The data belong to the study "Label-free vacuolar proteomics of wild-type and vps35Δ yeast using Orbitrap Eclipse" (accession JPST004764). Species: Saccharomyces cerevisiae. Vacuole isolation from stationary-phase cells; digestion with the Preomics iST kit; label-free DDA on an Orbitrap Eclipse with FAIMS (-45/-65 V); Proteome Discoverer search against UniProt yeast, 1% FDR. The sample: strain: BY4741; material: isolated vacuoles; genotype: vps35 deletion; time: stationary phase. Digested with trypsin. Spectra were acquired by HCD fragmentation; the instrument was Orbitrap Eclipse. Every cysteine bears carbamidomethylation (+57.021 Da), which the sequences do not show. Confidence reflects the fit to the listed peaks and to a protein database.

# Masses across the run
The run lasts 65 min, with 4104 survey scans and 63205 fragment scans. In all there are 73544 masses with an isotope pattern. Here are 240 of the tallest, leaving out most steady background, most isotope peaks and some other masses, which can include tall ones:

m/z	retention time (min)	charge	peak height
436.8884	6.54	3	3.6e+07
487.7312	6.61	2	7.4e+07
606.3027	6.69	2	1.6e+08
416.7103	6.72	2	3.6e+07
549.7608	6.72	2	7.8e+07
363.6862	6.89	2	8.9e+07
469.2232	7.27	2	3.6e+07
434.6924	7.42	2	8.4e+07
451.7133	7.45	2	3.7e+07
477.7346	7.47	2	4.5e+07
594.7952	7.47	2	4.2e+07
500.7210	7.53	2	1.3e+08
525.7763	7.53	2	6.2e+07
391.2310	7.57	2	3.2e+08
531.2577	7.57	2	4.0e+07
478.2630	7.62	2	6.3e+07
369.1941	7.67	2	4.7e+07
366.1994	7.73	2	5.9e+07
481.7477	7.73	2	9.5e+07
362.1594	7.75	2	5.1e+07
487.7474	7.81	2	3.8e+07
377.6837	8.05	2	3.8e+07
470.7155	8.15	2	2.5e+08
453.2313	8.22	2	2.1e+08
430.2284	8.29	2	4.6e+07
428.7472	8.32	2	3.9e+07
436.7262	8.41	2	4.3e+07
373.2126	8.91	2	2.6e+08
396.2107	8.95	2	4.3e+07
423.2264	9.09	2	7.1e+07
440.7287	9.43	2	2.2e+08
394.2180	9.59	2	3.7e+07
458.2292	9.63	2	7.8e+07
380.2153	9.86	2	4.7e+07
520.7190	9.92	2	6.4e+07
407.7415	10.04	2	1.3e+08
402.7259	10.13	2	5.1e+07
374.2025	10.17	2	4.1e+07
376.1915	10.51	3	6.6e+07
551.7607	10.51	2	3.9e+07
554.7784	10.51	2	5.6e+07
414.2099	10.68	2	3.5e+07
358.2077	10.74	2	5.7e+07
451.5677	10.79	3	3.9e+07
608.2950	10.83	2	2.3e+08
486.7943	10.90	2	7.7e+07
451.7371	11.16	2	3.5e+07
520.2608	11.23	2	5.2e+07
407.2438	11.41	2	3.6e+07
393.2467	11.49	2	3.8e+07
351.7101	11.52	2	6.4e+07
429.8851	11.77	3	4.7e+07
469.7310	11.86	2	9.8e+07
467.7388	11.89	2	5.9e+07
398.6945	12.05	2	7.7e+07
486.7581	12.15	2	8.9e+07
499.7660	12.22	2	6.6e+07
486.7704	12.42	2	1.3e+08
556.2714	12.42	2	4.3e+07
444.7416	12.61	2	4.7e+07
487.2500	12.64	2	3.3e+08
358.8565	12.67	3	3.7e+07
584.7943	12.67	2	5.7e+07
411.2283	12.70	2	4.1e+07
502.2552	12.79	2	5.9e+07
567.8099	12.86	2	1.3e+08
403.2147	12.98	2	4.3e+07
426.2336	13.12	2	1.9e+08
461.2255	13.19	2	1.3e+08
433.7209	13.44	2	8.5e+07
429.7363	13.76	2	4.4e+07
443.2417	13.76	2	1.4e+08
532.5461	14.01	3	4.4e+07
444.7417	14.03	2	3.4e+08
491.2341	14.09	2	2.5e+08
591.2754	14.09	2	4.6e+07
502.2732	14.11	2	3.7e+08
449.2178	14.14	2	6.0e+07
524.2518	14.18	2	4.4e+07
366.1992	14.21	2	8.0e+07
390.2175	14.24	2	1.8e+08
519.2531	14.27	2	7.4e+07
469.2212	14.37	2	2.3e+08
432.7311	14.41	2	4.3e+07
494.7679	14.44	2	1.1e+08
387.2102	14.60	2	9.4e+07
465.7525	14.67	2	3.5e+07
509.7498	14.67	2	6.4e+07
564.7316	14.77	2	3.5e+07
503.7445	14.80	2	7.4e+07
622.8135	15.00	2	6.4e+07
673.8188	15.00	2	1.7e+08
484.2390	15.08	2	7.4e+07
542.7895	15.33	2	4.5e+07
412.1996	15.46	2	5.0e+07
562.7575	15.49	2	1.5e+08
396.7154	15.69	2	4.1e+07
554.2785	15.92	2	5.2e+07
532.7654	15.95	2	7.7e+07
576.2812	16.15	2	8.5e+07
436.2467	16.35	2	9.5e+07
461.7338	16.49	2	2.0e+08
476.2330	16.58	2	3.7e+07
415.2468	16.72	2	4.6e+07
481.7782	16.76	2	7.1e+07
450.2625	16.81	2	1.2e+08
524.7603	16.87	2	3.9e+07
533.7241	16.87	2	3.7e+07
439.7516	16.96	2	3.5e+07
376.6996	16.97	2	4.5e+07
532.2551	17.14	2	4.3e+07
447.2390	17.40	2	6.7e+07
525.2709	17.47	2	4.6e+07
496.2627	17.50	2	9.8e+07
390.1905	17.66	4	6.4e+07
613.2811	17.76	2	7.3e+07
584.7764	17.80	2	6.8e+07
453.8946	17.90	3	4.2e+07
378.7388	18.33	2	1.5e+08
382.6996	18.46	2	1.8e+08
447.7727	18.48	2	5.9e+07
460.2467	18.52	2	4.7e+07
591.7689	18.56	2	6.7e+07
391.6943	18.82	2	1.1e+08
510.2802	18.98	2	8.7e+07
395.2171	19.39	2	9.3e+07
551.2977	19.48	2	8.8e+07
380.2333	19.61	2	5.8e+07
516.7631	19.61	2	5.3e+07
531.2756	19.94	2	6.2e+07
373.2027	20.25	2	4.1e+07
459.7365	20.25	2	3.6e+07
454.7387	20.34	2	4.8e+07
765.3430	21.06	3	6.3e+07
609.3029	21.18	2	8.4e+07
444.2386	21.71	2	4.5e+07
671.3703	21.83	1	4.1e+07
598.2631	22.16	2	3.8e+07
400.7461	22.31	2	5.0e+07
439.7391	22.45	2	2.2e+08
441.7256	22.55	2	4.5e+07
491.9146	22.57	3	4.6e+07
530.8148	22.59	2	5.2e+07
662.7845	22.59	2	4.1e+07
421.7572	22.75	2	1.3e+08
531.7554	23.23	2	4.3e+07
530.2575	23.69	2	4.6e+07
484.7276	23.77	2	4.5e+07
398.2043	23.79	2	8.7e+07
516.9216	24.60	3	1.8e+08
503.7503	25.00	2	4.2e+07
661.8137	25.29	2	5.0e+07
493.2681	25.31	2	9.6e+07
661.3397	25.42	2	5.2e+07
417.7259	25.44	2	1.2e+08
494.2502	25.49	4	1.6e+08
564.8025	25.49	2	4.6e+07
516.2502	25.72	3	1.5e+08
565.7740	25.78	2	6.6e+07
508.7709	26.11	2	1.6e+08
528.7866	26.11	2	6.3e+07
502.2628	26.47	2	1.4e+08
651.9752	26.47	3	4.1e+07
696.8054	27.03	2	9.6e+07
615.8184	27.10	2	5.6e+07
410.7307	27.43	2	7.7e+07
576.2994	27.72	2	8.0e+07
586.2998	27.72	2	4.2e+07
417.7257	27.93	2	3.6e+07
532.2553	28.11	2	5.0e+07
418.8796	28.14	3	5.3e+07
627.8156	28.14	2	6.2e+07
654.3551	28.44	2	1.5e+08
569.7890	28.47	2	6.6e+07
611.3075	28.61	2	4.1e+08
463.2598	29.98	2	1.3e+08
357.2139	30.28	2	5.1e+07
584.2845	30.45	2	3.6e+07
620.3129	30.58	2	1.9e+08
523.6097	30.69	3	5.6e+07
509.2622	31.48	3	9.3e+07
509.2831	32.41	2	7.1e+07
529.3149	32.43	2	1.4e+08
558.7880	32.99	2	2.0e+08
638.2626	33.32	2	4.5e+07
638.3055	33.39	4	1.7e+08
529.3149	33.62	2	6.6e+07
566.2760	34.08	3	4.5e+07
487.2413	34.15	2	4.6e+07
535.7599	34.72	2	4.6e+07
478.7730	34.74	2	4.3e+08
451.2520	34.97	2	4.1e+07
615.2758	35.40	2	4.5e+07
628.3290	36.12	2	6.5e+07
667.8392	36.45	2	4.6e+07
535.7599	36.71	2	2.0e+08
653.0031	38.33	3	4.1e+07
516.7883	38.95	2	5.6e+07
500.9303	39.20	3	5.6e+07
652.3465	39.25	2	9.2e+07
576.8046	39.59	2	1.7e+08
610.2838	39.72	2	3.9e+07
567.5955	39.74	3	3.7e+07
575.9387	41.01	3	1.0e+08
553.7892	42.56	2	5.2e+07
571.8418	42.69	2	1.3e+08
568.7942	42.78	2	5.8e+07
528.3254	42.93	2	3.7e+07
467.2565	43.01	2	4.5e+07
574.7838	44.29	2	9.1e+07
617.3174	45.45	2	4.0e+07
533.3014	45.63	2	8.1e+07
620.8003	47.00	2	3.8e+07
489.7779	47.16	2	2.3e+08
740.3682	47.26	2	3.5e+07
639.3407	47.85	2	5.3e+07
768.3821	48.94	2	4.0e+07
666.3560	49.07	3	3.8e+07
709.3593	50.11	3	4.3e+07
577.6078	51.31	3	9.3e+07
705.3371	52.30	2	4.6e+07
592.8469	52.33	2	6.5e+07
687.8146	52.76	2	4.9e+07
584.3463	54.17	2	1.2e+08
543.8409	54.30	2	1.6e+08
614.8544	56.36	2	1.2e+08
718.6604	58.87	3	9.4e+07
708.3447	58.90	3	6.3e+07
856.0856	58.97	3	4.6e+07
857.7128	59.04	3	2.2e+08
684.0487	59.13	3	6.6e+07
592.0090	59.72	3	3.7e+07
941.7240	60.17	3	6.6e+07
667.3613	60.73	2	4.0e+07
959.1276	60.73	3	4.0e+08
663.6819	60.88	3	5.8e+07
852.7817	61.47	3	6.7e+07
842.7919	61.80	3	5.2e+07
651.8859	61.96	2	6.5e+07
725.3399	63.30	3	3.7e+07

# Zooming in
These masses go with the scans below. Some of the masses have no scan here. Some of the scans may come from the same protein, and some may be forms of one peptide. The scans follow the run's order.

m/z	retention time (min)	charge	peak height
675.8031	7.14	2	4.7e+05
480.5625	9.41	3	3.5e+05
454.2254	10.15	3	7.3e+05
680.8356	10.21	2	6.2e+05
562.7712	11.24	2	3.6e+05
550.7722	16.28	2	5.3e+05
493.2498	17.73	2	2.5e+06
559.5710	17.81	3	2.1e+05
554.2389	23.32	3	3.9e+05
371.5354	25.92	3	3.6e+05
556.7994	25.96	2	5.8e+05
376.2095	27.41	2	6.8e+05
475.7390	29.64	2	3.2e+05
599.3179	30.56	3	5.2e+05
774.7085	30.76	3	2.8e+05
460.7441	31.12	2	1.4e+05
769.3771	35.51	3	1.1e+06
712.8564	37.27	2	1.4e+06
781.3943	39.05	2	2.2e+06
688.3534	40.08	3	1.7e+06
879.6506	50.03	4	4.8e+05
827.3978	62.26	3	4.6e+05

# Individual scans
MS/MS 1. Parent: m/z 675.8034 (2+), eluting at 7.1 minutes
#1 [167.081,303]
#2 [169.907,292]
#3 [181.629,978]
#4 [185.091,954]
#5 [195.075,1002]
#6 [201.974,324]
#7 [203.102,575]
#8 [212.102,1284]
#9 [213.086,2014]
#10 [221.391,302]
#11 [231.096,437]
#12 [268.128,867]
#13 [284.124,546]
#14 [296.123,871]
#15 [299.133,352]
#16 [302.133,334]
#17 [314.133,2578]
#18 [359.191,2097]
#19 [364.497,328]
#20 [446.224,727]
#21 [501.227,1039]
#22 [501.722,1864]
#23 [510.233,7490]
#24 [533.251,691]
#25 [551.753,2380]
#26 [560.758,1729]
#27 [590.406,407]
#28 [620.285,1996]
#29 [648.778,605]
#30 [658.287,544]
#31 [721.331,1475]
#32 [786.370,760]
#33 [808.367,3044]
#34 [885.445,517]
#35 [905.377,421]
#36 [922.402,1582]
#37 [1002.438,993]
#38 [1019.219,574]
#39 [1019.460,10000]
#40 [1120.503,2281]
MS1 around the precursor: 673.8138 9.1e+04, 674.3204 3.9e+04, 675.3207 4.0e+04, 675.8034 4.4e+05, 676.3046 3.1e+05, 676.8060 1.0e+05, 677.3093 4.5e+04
Fragment matches: 1019.460 -> y10 | 510.233 -> y10++ | 808.367 -> y8 | 314.133 -> b3-H2O | 551.753 -> y11-H2O++ | 1120.503 -> y11 | 359.191 -> y3 | 213.086 -> b2-H2O | 620.285 -> y6 | 501.722 -> y10-NH3++ | 560.758 -> y11++ | 922.402 -> y9 | 721.331 -> y7 | 212.102 -> internal PN | 501.227 -> y10-H2O++ | 1002.438 -> y10-NH3 | 185.091 -> internal SP | 446.224 -> y4 | 533.251 -> y5 | 203.102 -> a2 | 231.096 -> b2 | 905.377 -> b9 | 299.133 -> internal PNS | 302.133 -> y6-NH3++ | 167.081 -> internal SP-H2O
Sequence: ETTPNSTSSSPDK
Probability: 99%

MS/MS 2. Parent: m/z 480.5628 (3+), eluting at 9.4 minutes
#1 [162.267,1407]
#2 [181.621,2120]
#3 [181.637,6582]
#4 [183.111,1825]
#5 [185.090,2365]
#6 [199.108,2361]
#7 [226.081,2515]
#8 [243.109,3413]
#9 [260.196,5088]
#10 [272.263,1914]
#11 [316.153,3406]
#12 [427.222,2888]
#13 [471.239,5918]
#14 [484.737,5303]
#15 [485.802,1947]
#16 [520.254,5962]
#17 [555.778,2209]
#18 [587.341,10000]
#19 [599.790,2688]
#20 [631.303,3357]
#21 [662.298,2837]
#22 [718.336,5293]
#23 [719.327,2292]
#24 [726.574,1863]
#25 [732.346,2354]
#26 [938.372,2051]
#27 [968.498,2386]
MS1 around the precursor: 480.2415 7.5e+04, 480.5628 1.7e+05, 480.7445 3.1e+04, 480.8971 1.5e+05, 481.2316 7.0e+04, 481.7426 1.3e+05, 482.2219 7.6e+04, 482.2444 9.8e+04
Fragment matches: 587.341 -> y5 | 520.254 -> y9++ | 484.737 -> y8++ | 260.196 -> y2 | 243.109 -> b2 | 427.222 -> y7++ | 226.081 -> b2-NH3 | 199.108 -> internal PT | 555.778 -> y10++
Sequence: NQSAADEHPTEIK
Probability: 99%

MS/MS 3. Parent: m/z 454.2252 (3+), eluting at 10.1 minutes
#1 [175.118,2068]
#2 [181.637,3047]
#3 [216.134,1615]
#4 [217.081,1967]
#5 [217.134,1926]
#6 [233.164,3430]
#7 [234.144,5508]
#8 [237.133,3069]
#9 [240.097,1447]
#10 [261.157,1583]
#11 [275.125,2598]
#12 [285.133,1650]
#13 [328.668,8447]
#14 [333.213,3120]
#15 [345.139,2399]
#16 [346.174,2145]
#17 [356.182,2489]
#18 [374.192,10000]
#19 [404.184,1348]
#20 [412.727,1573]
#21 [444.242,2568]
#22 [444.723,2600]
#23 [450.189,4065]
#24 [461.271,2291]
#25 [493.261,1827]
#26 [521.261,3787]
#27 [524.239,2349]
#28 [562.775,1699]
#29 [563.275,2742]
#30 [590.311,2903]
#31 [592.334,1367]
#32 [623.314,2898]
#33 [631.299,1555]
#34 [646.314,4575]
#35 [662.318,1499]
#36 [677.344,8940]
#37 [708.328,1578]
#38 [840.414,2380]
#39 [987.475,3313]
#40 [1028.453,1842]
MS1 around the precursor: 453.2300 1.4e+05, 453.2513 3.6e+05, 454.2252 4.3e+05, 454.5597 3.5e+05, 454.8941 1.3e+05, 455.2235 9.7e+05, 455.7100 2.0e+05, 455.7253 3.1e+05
Fragment matches: 374.192 -> b3 | 677.344 -> y6 | 234.144 -> y2 | 521.261 -> b4 | 987.475 -> y8 | 333.213 -> y3 | 237.133 -> b2 | 590.311 -> y5 | 275.125 -> internal HH | 444.242 -> y4-NH3 | 356.182 -> b3-H2O | 345.139 -> internal SEQ | 840.414 -> y7 | 461.271 -> y4 | 217.081 -> internal SE | 1028.453 -> b8 | 562.775 -> y9++ | 285.133 -> internal HF | 216.134 -> y2-H2O | 631.299 -> y10++
Sequence: VHHFYSEQVSK
Probability: 99%

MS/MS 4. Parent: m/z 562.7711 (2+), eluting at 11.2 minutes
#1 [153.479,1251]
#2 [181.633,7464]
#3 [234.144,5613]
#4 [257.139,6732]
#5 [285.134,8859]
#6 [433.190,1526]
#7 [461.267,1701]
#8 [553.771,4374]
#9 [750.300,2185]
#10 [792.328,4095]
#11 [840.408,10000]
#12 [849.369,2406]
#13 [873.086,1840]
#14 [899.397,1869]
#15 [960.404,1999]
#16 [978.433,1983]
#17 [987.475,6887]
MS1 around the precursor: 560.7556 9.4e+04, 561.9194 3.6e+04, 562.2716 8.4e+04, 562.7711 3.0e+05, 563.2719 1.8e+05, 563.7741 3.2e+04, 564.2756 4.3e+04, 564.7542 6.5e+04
Compared with scan 3, this peptide measures about 236.13 Da lighter. Recurring here: scan 3's y2, y4, y7 and y8. Shifted by that mass: scan 3's b4 to 285.134 (b2 here), b8 to 792.328 (b6 here).
Fragment matches: 840.408 -> y7 | 285.134 -> b2 | 987.475 -> y8 | 257.139 -> a2 | 234.144 -> y2 | 553.771 -> parent-H2O++ | 792.328 -> b6 | 978.433 -> b8 | 461.267 -> y4
Sequence: HFYSEQVSK
Probability: 99%

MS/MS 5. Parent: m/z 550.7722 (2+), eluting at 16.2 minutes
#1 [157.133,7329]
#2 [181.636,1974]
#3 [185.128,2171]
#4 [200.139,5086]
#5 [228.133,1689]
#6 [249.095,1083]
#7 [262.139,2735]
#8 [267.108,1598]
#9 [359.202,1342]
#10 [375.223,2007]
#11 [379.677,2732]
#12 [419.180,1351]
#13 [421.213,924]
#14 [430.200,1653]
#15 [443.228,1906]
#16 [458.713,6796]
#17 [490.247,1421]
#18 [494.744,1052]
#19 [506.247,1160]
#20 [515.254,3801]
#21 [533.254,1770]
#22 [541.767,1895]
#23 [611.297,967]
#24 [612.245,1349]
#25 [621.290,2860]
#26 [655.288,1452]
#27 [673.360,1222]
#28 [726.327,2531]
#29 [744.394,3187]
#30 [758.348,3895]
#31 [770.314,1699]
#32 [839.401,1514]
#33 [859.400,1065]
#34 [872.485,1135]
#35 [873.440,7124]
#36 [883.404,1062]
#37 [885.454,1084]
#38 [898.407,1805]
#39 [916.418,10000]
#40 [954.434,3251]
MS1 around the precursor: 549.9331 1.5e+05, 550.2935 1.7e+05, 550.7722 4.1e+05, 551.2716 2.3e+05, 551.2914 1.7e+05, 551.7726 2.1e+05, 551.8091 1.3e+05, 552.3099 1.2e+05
Fragment matches: 916.418 -> y8 | 157.133 -> a2 | 458.713 -> y8++ | 758.348 -> y6 | 515.254 -> y9++ | 954.434 -> b9 | 621.290 -> y5 | 262.139 -> y2 | 379.677 -> y6++ | 726.327 -> b7 | 185.128 -> b2 | 375.223 -> y3 | 541.767 -> parent-H2O++ | 898.407 -> y8-H2O | 430.200 -> y7++ | 839.401 -> b8 | 490.247 -> y4 | 506.247 -> y9-H2O++ | 859.400 -> y7 | 611.297 -> b6
Sequence: ALGTHMDIDK
Probability: 99%

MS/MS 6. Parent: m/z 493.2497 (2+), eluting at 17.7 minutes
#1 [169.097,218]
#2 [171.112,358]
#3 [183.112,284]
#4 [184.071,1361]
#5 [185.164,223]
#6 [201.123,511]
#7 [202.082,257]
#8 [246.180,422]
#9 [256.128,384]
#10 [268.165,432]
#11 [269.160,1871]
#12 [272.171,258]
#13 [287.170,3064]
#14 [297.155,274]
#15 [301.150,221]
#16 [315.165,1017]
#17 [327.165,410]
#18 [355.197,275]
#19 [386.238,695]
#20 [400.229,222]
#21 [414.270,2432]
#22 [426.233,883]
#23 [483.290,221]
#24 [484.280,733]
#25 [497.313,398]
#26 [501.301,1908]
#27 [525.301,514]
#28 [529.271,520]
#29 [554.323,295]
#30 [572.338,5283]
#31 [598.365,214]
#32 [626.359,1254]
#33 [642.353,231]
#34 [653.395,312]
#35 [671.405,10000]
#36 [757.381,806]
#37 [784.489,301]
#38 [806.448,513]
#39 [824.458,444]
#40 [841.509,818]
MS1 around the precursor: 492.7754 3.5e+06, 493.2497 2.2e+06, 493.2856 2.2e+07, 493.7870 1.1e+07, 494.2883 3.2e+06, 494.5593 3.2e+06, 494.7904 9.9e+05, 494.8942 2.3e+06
Fragment matches: 757.381 -> y6 | 529.271 -> y4 | 201.123 -> a2 | 272.171 -> y2 | 642.353 -> y5 | 400.229 -> y3
Sequence: EVDLEQPR
Probability: 90%

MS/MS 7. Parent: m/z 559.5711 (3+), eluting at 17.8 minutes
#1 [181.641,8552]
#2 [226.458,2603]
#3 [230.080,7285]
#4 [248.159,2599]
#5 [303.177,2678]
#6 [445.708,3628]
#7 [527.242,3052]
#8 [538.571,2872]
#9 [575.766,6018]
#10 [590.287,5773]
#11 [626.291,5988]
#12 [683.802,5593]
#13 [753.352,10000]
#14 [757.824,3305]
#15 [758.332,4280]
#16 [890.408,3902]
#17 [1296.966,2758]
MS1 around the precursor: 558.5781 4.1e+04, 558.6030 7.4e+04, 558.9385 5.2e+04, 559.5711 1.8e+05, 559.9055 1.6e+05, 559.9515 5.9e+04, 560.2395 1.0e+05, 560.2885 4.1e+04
Fragment matches: 753.352 -> y6 | 575.766 -> y9++ | 626.291 -> y10++ | 590.287 -> y5 | 683.802 -> y11++ | 890.408 -> y7 | 445.708 -> y7++ | 527.242 -> y8++ | 303.177 -> y2
Sequence: YM[+15.9949]DTPYHYASEQR
Probability: 99%

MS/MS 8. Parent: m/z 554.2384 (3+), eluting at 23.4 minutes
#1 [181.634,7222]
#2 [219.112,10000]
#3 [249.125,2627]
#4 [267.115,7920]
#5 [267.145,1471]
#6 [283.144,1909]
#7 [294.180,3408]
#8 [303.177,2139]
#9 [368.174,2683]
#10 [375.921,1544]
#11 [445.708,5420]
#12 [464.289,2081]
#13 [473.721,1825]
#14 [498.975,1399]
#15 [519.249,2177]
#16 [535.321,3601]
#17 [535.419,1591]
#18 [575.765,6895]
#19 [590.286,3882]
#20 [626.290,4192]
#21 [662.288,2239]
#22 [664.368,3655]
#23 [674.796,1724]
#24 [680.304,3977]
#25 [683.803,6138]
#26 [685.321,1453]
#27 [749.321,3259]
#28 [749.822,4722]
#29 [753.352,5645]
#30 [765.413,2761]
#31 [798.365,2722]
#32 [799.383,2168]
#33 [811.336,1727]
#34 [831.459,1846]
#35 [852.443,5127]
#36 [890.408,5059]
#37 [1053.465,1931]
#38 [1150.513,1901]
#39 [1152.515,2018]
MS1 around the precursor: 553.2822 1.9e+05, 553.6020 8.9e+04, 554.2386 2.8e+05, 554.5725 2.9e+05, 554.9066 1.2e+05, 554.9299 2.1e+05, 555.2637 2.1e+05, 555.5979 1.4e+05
Against scan 7, this peptide measures about 16.00 Da lighter. The peaks in common include scan 7's y2, y5, y6, y7, y7++, y9++, y10++ and y11++.
Fragment matches: 267.115 -> a2 | 575.765 -> y9++ | 683.803 -> y11++ | 753.352 -> y6 | 445.708 -> y7++ | 890.408 -> y7 | 749.822 -> y12++ iso1 | 626.290 -> y10++ | 590.286 -> y5 | 749.321 -> y12++ | 368.174 -> y6-H2O++ | 519.249 -> y4 | 303.177 -> y2 | 1053.465 -> y8 | 1150.513 -> y9 | 674.796 -> y11-H2O++
Sequence: YMDTPYHYASEQR
Probability: 99%

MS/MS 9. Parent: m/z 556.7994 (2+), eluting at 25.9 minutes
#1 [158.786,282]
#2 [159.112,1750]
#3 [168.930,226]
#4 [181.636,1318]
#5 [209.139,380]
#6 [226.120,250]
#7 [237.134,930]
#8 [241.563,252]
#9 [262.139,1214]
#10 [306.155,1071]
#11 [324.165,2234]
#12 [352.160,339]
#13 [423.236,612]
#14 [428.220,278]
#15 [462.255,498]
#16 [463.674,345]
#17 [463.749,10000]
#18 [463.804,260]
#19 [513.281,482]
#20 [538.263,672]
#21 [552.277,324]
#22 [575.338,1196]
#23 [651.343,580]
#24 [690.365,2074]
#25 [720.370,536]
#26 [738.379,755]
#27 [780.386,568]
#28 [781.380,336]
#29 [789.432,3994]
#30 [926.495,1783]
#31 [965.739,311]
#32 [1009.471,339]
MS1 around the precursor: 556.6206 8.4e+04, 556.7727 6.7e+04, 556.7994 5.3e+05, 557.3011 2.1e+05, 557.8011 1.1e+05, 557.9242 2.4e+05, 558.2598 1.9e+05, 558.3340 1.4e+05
Fragment matches: 463.749 -> y8++ | 789.432 -> y7 | 324.165 -> b3 | 690.365 -> y6 | 926.495 -> y8 | 159.112 -> a2 | 262.139 -> y2 | 575.338 -> y5 | 306.155 -> b3-H2O | 237.134 -> internal VH | 738.379 -> b7 | 538.263 -> b5 | 423.236 -> b4 | 651.343 -> b6 | 720.370 -> b7-H2O | 462.255 -> y4 | 513.281 -> y9++ | 209.139 -> internal VH-CO | 352.160 -> internal HVD
Sequence: SVHVDLSLDK
Probability: 99%

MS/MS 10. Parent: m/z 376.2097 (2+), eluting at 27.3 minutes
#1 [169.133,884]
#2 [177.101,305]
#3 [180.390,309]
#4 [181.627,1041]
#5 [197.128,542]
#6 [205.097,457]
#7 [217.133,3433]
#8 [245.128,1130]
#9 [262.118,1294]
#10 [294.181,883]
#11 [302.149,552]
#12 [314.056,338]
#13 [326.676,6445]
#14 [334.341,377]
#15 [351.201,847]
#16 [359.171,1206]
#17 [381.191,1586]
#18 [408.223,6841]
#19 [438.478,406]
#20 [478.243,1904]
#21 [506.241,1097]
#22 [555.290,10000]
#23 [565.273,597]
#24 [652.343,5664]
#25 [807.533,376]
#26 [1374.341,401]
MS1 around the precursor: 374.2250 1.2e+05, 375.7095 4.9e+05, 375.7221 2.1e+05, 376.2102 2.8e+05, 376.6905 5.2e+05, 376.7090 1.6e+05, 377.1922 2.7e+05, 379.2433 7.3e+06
Fragment matches: 555.290 -> y5 | 408.223 -> y4 | 326.676 -> y6++ | 652.343 -> y6 | 217.133 -> internal PF-CO | 262.118 -> internal FGG | 359.171 -> internal PFGG | 245.128 -> internal PF | 506.241 -> internal PFGGF | 169.133 -> a2 | 294.181 -> y2 | 351.201 -> y3 | 302.149 -> internal PFG | 197.128 -> b2 | 205.097 -> internal FG | 177.101 -> internal FG-CO
Sequence: VPFGGFK
Probability: 99%

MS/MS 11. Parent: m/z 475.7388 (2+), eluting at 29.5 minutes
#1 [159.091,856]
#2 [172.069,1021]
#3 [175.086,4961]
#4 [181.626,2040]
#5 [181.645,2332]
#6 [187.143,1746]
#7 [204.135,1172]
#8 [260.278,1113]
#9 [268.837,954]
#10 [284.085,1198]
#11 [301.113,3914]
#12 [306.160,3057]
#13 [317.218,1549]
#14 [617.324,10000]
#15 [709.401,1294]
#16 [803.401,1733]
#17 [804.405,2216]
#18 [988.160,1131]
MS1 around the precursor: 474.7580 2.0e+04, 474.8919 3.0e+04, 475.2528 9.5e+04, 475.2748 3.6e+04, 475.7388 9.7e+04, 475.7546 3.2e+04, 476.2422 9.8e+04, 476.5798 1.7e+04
Fragment matches: 617.324 -> y6 | 301.113 -> internal GNE | 306.160 -> a2 | 803.401 -> y7 | 317.218 -> y3 | 204.135 -> y2 | 159.091 -> immonium W
Sequence: FWGNEIGK
Probability: 99%

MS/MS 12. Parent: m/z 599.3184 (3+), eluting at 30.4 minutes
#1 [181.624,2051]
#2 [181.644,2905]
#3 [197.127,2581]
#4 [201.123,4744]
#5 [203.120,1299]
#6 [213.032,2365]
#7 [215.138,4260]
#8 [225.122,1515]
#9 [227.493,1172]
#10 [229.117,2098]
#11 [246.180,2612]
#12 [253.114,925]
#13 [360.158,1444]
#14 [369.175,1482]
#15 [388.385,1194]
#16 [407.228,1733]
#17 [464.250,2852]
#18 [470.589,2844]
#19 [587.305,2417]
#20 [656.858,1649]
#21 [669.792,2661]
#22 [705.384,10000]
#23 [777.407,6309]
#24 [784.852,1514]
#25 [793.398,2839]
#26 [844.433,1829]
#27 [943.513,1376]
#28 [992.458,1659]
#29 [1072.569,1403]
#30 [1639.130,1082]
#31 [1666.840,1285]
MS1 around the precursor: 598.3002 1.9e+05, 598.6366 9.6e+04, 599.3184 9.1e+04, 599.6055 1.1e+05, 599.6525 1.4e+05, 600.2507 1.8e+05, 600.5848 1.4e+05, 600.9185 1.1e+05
Fragment matches: 705.384 -> y12++ | 777.407 -> y14++ | 201.123 -> internal VE-CO | 215.138 -> a2 | 246.180 -> y2 | 587.305 -> y5 | 229.117 -> internal VE | 844.433 -> y7 | 656.858 -> y11++ | 225.122 -> b2-H2O | 369.175 -> b4-H2O | 943.513 -> y8
Sequence: EIGSPLQQVEKPDEVK
Probability: 90%

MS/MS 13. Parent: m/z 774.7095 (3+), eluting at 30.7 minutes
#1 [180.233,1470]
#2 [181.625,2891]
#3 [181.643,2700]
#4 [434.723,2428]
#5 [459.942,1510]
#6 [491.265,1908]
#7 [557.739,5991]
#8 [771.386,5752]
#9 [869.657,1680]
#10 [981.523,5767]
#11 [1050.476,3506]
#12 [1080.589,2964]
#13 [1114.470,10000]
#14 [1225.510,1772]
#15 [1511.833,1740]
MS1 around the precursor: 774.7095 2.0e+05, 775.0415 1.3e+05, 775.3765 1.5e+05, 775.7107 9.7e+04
Fragment matches: 1114.470 -> y9 | 557.739 -> y9++ | 981.523 -> b9 | 771.386 -> b7 | 1050.476 -> y9-CH4SO | 1080.589 -> b10 | 434.723 -> b8++ | 491.265 -> b9++ | 1225.510 -> y10-NH3
Sequence: KPESISEPLVQPDYTM[+15.9949]ESQK
Probability: 90%

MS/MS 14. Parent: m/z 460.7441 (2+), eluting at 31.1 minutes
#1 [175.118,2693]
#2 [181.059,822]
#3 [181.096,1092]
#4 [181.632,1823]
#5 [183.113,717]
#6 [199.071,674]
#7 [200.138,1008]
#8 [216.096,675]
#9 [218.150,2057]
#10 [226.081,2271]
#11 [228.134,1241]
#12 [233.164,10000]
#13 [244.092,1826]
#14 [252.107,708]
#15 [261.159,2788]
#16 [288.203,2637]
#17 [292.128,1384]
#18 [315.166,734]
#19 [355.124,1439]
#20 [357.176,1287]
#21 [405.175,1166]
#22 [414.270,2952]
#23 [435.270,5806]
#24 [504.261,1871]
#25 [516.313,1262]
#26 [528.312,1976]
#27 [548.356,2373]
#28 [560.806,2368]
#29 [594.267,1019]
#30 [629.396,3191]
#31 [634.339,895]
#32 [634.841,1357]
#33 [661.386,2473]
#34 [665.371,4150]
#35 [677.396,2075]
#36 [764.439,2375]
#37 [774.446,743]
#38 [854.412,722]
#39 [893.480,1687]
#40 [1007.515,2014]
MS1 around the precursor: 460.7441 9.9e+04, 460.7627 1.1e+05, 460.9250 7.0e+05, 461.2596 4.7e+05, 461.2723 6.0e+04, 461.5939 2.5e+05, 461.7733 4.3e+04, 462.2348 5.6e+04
Fragment matches: 435.270 -> y3 | 175.118 -> y1 | 288.203 -> y2 | 548.356 -> y4 | 226.081 -> b2-H2O | 677.396 -> y5 | 244.092 -> b2 | 355.124 -> b3-H2O | 357.176 -> internal NEL | 216.096 -> a2
Sequence: ENELFLR
Probability: 99%
Probably mixed in: IFLNEVHNPVAK (3+, m/z 460.92): 218.150 -> y2 | 261.159 -> b2 | 414.270 -> y4 | 528.312 -> y5 | 665.371 -> y6 | 764.439 -> y7 | 893.480 -> y8

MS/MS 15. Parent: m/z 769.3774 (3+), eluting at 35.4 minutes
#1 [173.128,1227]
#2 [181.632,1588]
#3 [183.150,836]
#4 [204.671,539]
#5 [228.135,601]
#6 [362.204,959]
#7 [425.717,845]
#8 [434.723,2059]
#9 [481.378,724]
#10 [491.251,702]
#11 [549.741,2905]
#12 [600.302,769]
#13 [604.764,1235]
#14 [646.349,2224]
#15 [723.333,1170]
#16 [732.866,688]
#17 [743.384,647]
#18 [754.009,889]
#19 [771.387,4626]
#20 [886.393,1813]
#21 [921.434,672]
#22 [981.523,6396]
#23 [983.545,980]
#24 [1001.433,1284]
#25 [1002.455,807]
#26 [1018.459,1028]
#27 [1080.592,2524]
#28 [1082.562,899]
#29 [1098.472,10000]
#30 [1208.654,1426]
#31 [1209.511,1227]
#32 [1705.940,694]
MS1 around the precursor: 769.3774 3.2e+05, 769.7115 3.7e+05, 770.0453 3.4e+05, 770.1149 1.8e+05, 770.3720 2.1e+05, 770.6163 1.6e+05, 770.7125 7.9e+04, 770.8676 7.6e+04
Against scan 13, this peptide measures about 16.00 Da lighter. Shared peaks include scan 13's b7, b8++, b9 and b10. Shifted by that mass, divided by the ion's charge: scan 13's y9 to 1098.472, y9++ to 549.741.
Fragment matches: 1098.472 -> y9 | 981.523 -> b9 | 771.387 -> b7 | 549.741 -> y9++ | 1080.592 -> b10 | 434.723 -> b8++ | 886.393 -> y7 | 1208.654 -> b11 | 1001.433 -> y8 | 604.764 -> y10-H2O++ | 1209.511 -> y10-NH3 | 723.333 -> y6 | 362.204 -> y3 | 425.717 -> b8-H2O++ | 491.251 -> y4 | 228.135 -> internal VQ
Sequence: KPESISEPLVQPDYTMESQK
Probability: 99%

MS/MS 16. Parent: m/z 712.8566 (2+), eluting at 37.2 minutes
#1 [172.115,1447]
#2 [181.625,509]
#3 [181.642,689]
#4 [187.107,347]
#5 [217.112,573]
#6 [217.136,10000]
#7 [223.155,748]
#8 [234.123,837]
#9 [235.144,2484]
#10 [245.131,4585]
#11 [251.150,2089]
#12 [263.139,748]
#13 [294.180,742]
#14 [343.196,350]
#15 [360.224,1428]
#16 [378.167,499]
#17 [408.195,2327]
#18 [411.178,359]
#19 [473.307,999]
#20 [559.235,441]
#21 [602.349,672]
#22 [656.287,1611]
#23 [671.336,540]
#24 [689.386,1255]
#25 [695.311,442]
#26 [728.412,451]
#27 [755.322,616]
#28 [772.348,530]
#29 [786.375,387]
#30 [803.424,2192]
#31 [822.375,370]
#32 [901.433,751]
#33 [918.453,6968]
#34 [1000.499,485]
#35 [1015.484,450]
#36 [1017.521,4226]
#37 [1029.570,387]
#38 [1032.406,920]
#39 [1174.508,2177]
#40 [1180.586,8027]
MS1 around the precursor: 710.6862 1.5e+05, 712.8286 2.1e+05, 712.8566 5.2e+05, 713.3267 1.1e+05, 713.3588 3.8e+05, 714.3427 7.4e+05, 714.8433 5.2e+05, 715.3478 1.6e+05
Fragment matches: 217.136 -> a2 | 1180.586 -> y10 | 918.453 -> y8 | 245.131 -> b2 | 1017.521 -> y9 | 235.144 -> internal YV-CO | 408.195 -> b3 | 803.424 -> y7 | 360.224 -> y3 | 689.386 -> y6 | 473.307 -> y4 | 901.433 -> y8-NH3 | 263.139 -> internal YV | 602.349 -> y5 | 378.167 -> internal YVD | 1000.499 -> y9-NH3 | 343.196 -> y3-NH3
Sequence: MIYVDNSEINVK
Probability: 99%
Probably mixed in: LHCDIDYDVFK (2+, m/z 712.83): 251.150 -> b2 | 294.180 -> y2 | 411.178 -> b3 | 671.336 -> y5 | 1032.406 -> b8 | 1174.508 -> y9

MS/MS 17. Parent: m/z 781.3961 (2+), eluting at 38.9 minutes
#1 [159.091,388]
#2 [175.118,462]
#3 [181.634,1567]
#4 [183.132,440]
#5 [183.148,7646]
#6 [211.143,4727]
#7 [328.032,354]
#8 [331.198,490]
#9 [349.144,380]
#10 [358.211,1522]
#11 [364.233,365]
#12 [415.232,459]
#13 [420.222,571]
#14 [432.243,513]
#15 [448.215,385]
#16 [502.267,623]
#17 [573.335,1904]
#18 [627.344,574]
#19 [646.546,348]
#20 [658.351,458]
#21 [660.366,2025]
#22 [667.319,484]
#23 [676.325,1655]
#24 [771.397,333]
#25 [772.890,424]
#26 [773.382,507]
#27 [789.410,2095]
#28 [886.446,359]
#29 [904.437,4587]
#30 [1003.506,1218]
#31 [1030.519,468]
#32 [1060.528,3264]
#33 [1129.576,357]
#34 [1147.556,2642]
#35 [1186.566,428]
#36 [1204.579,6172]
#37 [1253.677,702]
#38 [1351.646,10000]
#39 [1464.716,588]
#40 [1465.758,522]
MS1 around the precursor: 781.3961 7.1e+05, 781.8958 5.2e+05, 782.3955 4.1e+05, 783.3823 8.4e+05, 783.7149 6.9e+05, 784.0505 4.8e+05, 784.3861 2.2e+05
Fragment matches: 1351.646 -> y13 | 183.148 -> a2 | 1204.579 -> y12 | 211.143 -> b2 | 904.437 -> y8 | 1060.528 -> y10 | 1147.556 -> y11 | 789.410 -> y7 | 660.366 -> y6 | 573.335 -> y5 | 676.325 -> y13++ | 358.211 -> b3 | 1003.506 -> y9 | 502.267 -> b5 | 1464.716 -> y14 | 773.382 -> b8 | 667.319 -> y13-H2O++ | 175.118 -> y1 | 415.232 -> b4 | 658.351 -> b7 | 1186.566 -> y12-H2O | 772.890 -> parent-NH3++ | 771.397 -> y7-H2O
Sequence: PIFGSGVDESPSTLR
Probability: 99%

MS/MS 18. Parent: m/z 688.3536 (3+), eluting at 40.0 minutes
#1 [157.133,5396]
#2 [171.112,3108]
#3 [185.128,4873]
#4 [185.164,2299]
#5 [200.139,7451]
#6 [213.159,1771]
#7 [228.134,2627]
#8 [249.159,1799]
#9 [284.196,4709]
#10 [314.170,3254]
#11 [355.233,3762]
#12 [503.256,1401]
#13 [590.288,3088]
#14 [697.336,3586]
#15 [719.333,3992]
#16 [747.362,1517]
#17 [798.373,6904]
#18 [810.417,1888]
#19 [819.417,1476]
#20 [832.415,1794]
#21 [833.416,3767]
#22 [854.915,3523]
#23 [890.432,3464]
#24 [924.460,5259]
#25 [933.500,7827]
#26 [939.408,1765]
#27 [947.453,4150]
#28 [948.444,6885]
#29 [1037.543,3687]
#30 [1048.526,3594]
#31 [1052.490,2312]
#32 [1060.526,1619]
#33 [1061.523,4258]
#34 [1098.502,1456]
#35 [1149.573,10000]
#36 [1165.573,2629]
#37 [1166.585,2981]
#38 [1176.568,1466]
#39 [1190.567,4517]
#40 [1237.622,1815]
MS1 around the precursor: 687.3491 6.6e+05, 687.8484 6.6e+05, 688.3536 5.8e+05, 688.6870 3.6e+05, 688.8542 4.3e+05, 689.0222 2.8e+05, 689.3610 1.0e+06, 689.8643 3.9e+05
Fragment matches: 1149.573 -> y10-NH3 | 798.373 -> y15++ | 924.460 -> y8 | 284.196 -> b3 | 355.233 -> b4 | 1037.543 -> y9 | 697.336 -> y6 | 854.915 -> y16++ | 890.432 -> y17++ | 314.170 -> internal AEL | 171.112 -> b2 | 1166.585 -> y10 | 810.417 -> y7 | 1237.622 -> y11
Sequence: AVIALGDADAELNINQGHNK
Probability: 99%

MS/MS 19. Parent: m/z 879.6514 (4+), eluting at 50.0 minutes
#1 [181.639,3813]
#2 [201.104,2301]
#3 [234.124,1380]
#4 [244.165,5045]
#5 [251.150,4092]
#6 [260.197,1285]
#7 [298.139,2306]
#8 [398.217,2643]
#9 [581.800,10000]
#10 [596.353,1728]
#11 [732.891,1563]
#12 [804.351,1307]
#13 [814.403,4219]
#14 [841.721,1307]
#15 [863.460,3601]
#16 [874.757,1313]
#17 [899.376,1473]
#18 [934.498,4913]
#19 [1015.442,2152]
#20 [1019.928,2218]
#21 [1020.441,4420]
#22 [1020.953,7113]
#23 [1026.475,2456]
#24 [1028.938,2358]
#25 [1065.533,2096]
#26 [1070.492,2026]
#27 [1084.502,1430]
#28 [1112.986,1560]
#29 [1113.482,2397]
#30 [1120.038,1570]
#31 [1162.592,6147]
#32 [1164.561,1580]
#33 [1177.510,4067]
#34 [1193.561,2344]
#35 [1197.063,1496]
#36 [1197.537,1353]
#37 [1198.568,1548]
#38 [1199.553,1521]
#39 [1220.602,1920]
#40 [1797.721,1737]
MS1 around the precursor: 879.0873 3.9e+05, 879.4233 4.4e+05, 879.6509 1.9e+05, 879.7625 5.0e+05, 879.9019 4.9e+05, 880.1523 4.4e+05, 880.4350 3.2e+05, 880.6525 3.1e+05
Fragment matches: 581.800 -> y10++ | 1162.592 -> y10 | 934.498 -> y8 | 1177.510 -> b21++ | 863.460 -> y7 | 1113.482 -> b20++ iso1 | 1028.938 -> b18++ | 298.139 -> internal PAE | 1019.928 -> b18-H2O++ | 1065.533 -> y9 | 1112.986 -> b20++ | 260.197 -> y2
Sequence: ADSSYQYDGPIYHHSTSFPAEPMANNEFVLK
Probability: 60%

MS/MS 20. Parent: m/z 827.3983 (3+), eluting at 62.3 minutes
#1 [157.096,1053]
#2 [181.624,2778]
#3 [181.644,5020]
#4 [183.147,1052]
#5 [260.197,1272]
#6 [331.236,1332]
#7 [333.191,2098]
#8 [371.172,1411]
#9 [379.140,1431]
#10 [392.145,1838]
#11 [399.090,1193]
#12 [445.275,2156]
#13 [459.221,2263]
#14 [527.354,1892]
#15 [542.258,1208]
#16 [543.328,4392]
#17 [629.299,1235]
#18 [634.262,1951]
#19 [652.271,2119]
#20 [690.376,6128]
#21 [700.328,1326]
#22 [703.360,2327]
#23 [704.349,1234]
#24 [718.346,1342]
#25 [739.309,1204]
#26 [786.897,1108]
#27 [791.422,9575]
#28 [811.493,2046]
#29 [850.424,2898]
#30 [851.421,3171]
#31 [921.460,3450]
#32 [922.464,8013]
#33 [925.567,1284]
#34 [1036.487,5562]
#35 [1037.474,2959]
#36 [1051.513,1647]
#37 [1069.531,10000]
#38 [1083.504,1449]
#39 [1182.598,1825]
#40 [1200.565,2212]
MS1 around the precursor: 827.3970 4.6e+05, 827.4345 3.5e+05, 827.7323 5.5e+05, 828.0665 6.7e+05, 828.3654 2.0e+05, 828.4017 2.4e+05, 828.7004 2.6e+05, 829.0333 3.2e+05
Fragment matches: 1069.531 -> y11 | 791.422 -> y9 | 922.464 -> y10 | 690.376 -> y8 | 459.221 -> internal PFVD | 445.275 -> y5 | 652.271 -> b6 | 634.262 -> b6-H2O | 1051.513 -> y11-H2O | 379.140 -> internal CFA | 331.236 -> y3 | 260.197 -> y2 | 739.309 -> b7
Sequence: TTCFAASPFVDTLFMTGTSGGALK
Probability: 90%

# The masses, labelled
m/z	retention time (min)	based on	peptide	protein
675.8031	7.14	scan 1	ETTPNSTSSSPDK	LAM5
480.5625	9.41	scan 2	NQSAADEHPTEIK	LAM5
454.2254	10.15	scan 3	VHHFYSEQVSK	UME1
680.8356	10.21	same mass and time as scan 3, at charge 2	VHHFYSEQVSK	UME1
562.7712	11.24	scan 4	HFYSEQVSK	UME1
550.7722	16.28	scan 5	ALGTHMDIDK	ALD3
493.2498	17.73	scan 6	EVDLEQPR	LAM5
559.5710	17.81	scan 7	YM[+15.9949]DTPYHYASEQR	LAM5
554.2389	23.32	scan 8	YMDTPYHYASEQR	LAM5
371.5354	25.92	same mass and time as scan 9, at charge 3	SVHVDLSLDK	ALD3
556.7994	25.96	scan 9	SVHVDLSLDK	ALD3
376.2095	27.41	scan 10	VPFGGFK	ALD3 (or a close relative)
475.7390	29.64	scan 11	FWGNEIGK	UME1
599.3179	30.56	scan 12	EIGSPLQQVEKPDEVK	LAM5
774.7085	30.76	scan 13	KPESISEPLVQPDYTM[+15.9949]ESQK	UME1
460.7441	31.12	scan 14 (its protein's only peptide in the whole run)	ENELFLR	YHL008C (rests on one peptide)
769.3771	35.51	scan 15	KPESISEPLVQPDYTMESQK	UME1
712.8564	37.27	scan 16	MIYVDNSEINVK	UME1
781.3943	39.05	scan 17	PIFGSGVDESPSTLR	UME1
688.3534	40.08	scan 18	AVIALGDADAELNINQGHNK	UME1
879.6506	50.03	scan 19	ADSSYQYDGPIYHHSTSFPAEPMANNEFVLK (uncertain)	LAM5, if the peptide is right
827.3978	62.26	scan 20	TTCFAASPFVDTLFMTGTSGGALK	UME1

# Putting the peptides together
- Scans 1, 2, 6, 7, 8 and 12: 5 peptides of Membrane-anchored lipid-binding protein LAM5 (LAM5, P43560). These scans cover residues 65-77, 146-161, 184-196, 362-374 and 607-614 of its 674 residues. Scan 19 may belong here too.
- Scans 3, 4, 11, 13, 15, 16, 17, 18 and 20: 8 peptides of Transcriptional regulatory protein UME1 (UME1, Q03010). These scans cover residues 36-50, 94-113, 133-144, 260-267, 281-304, 310-329 and 336-346 of its 460 residues.
- Scans 5, 9 and 10: 3 peptides of Aldehyde dehydrogenase [NAD(P)+] 2 (ALD3, P54114). These scans cover residues 231-240, 470-476 and 497-506 of its 506 residues. 1 of the peptides could also come from a close relative.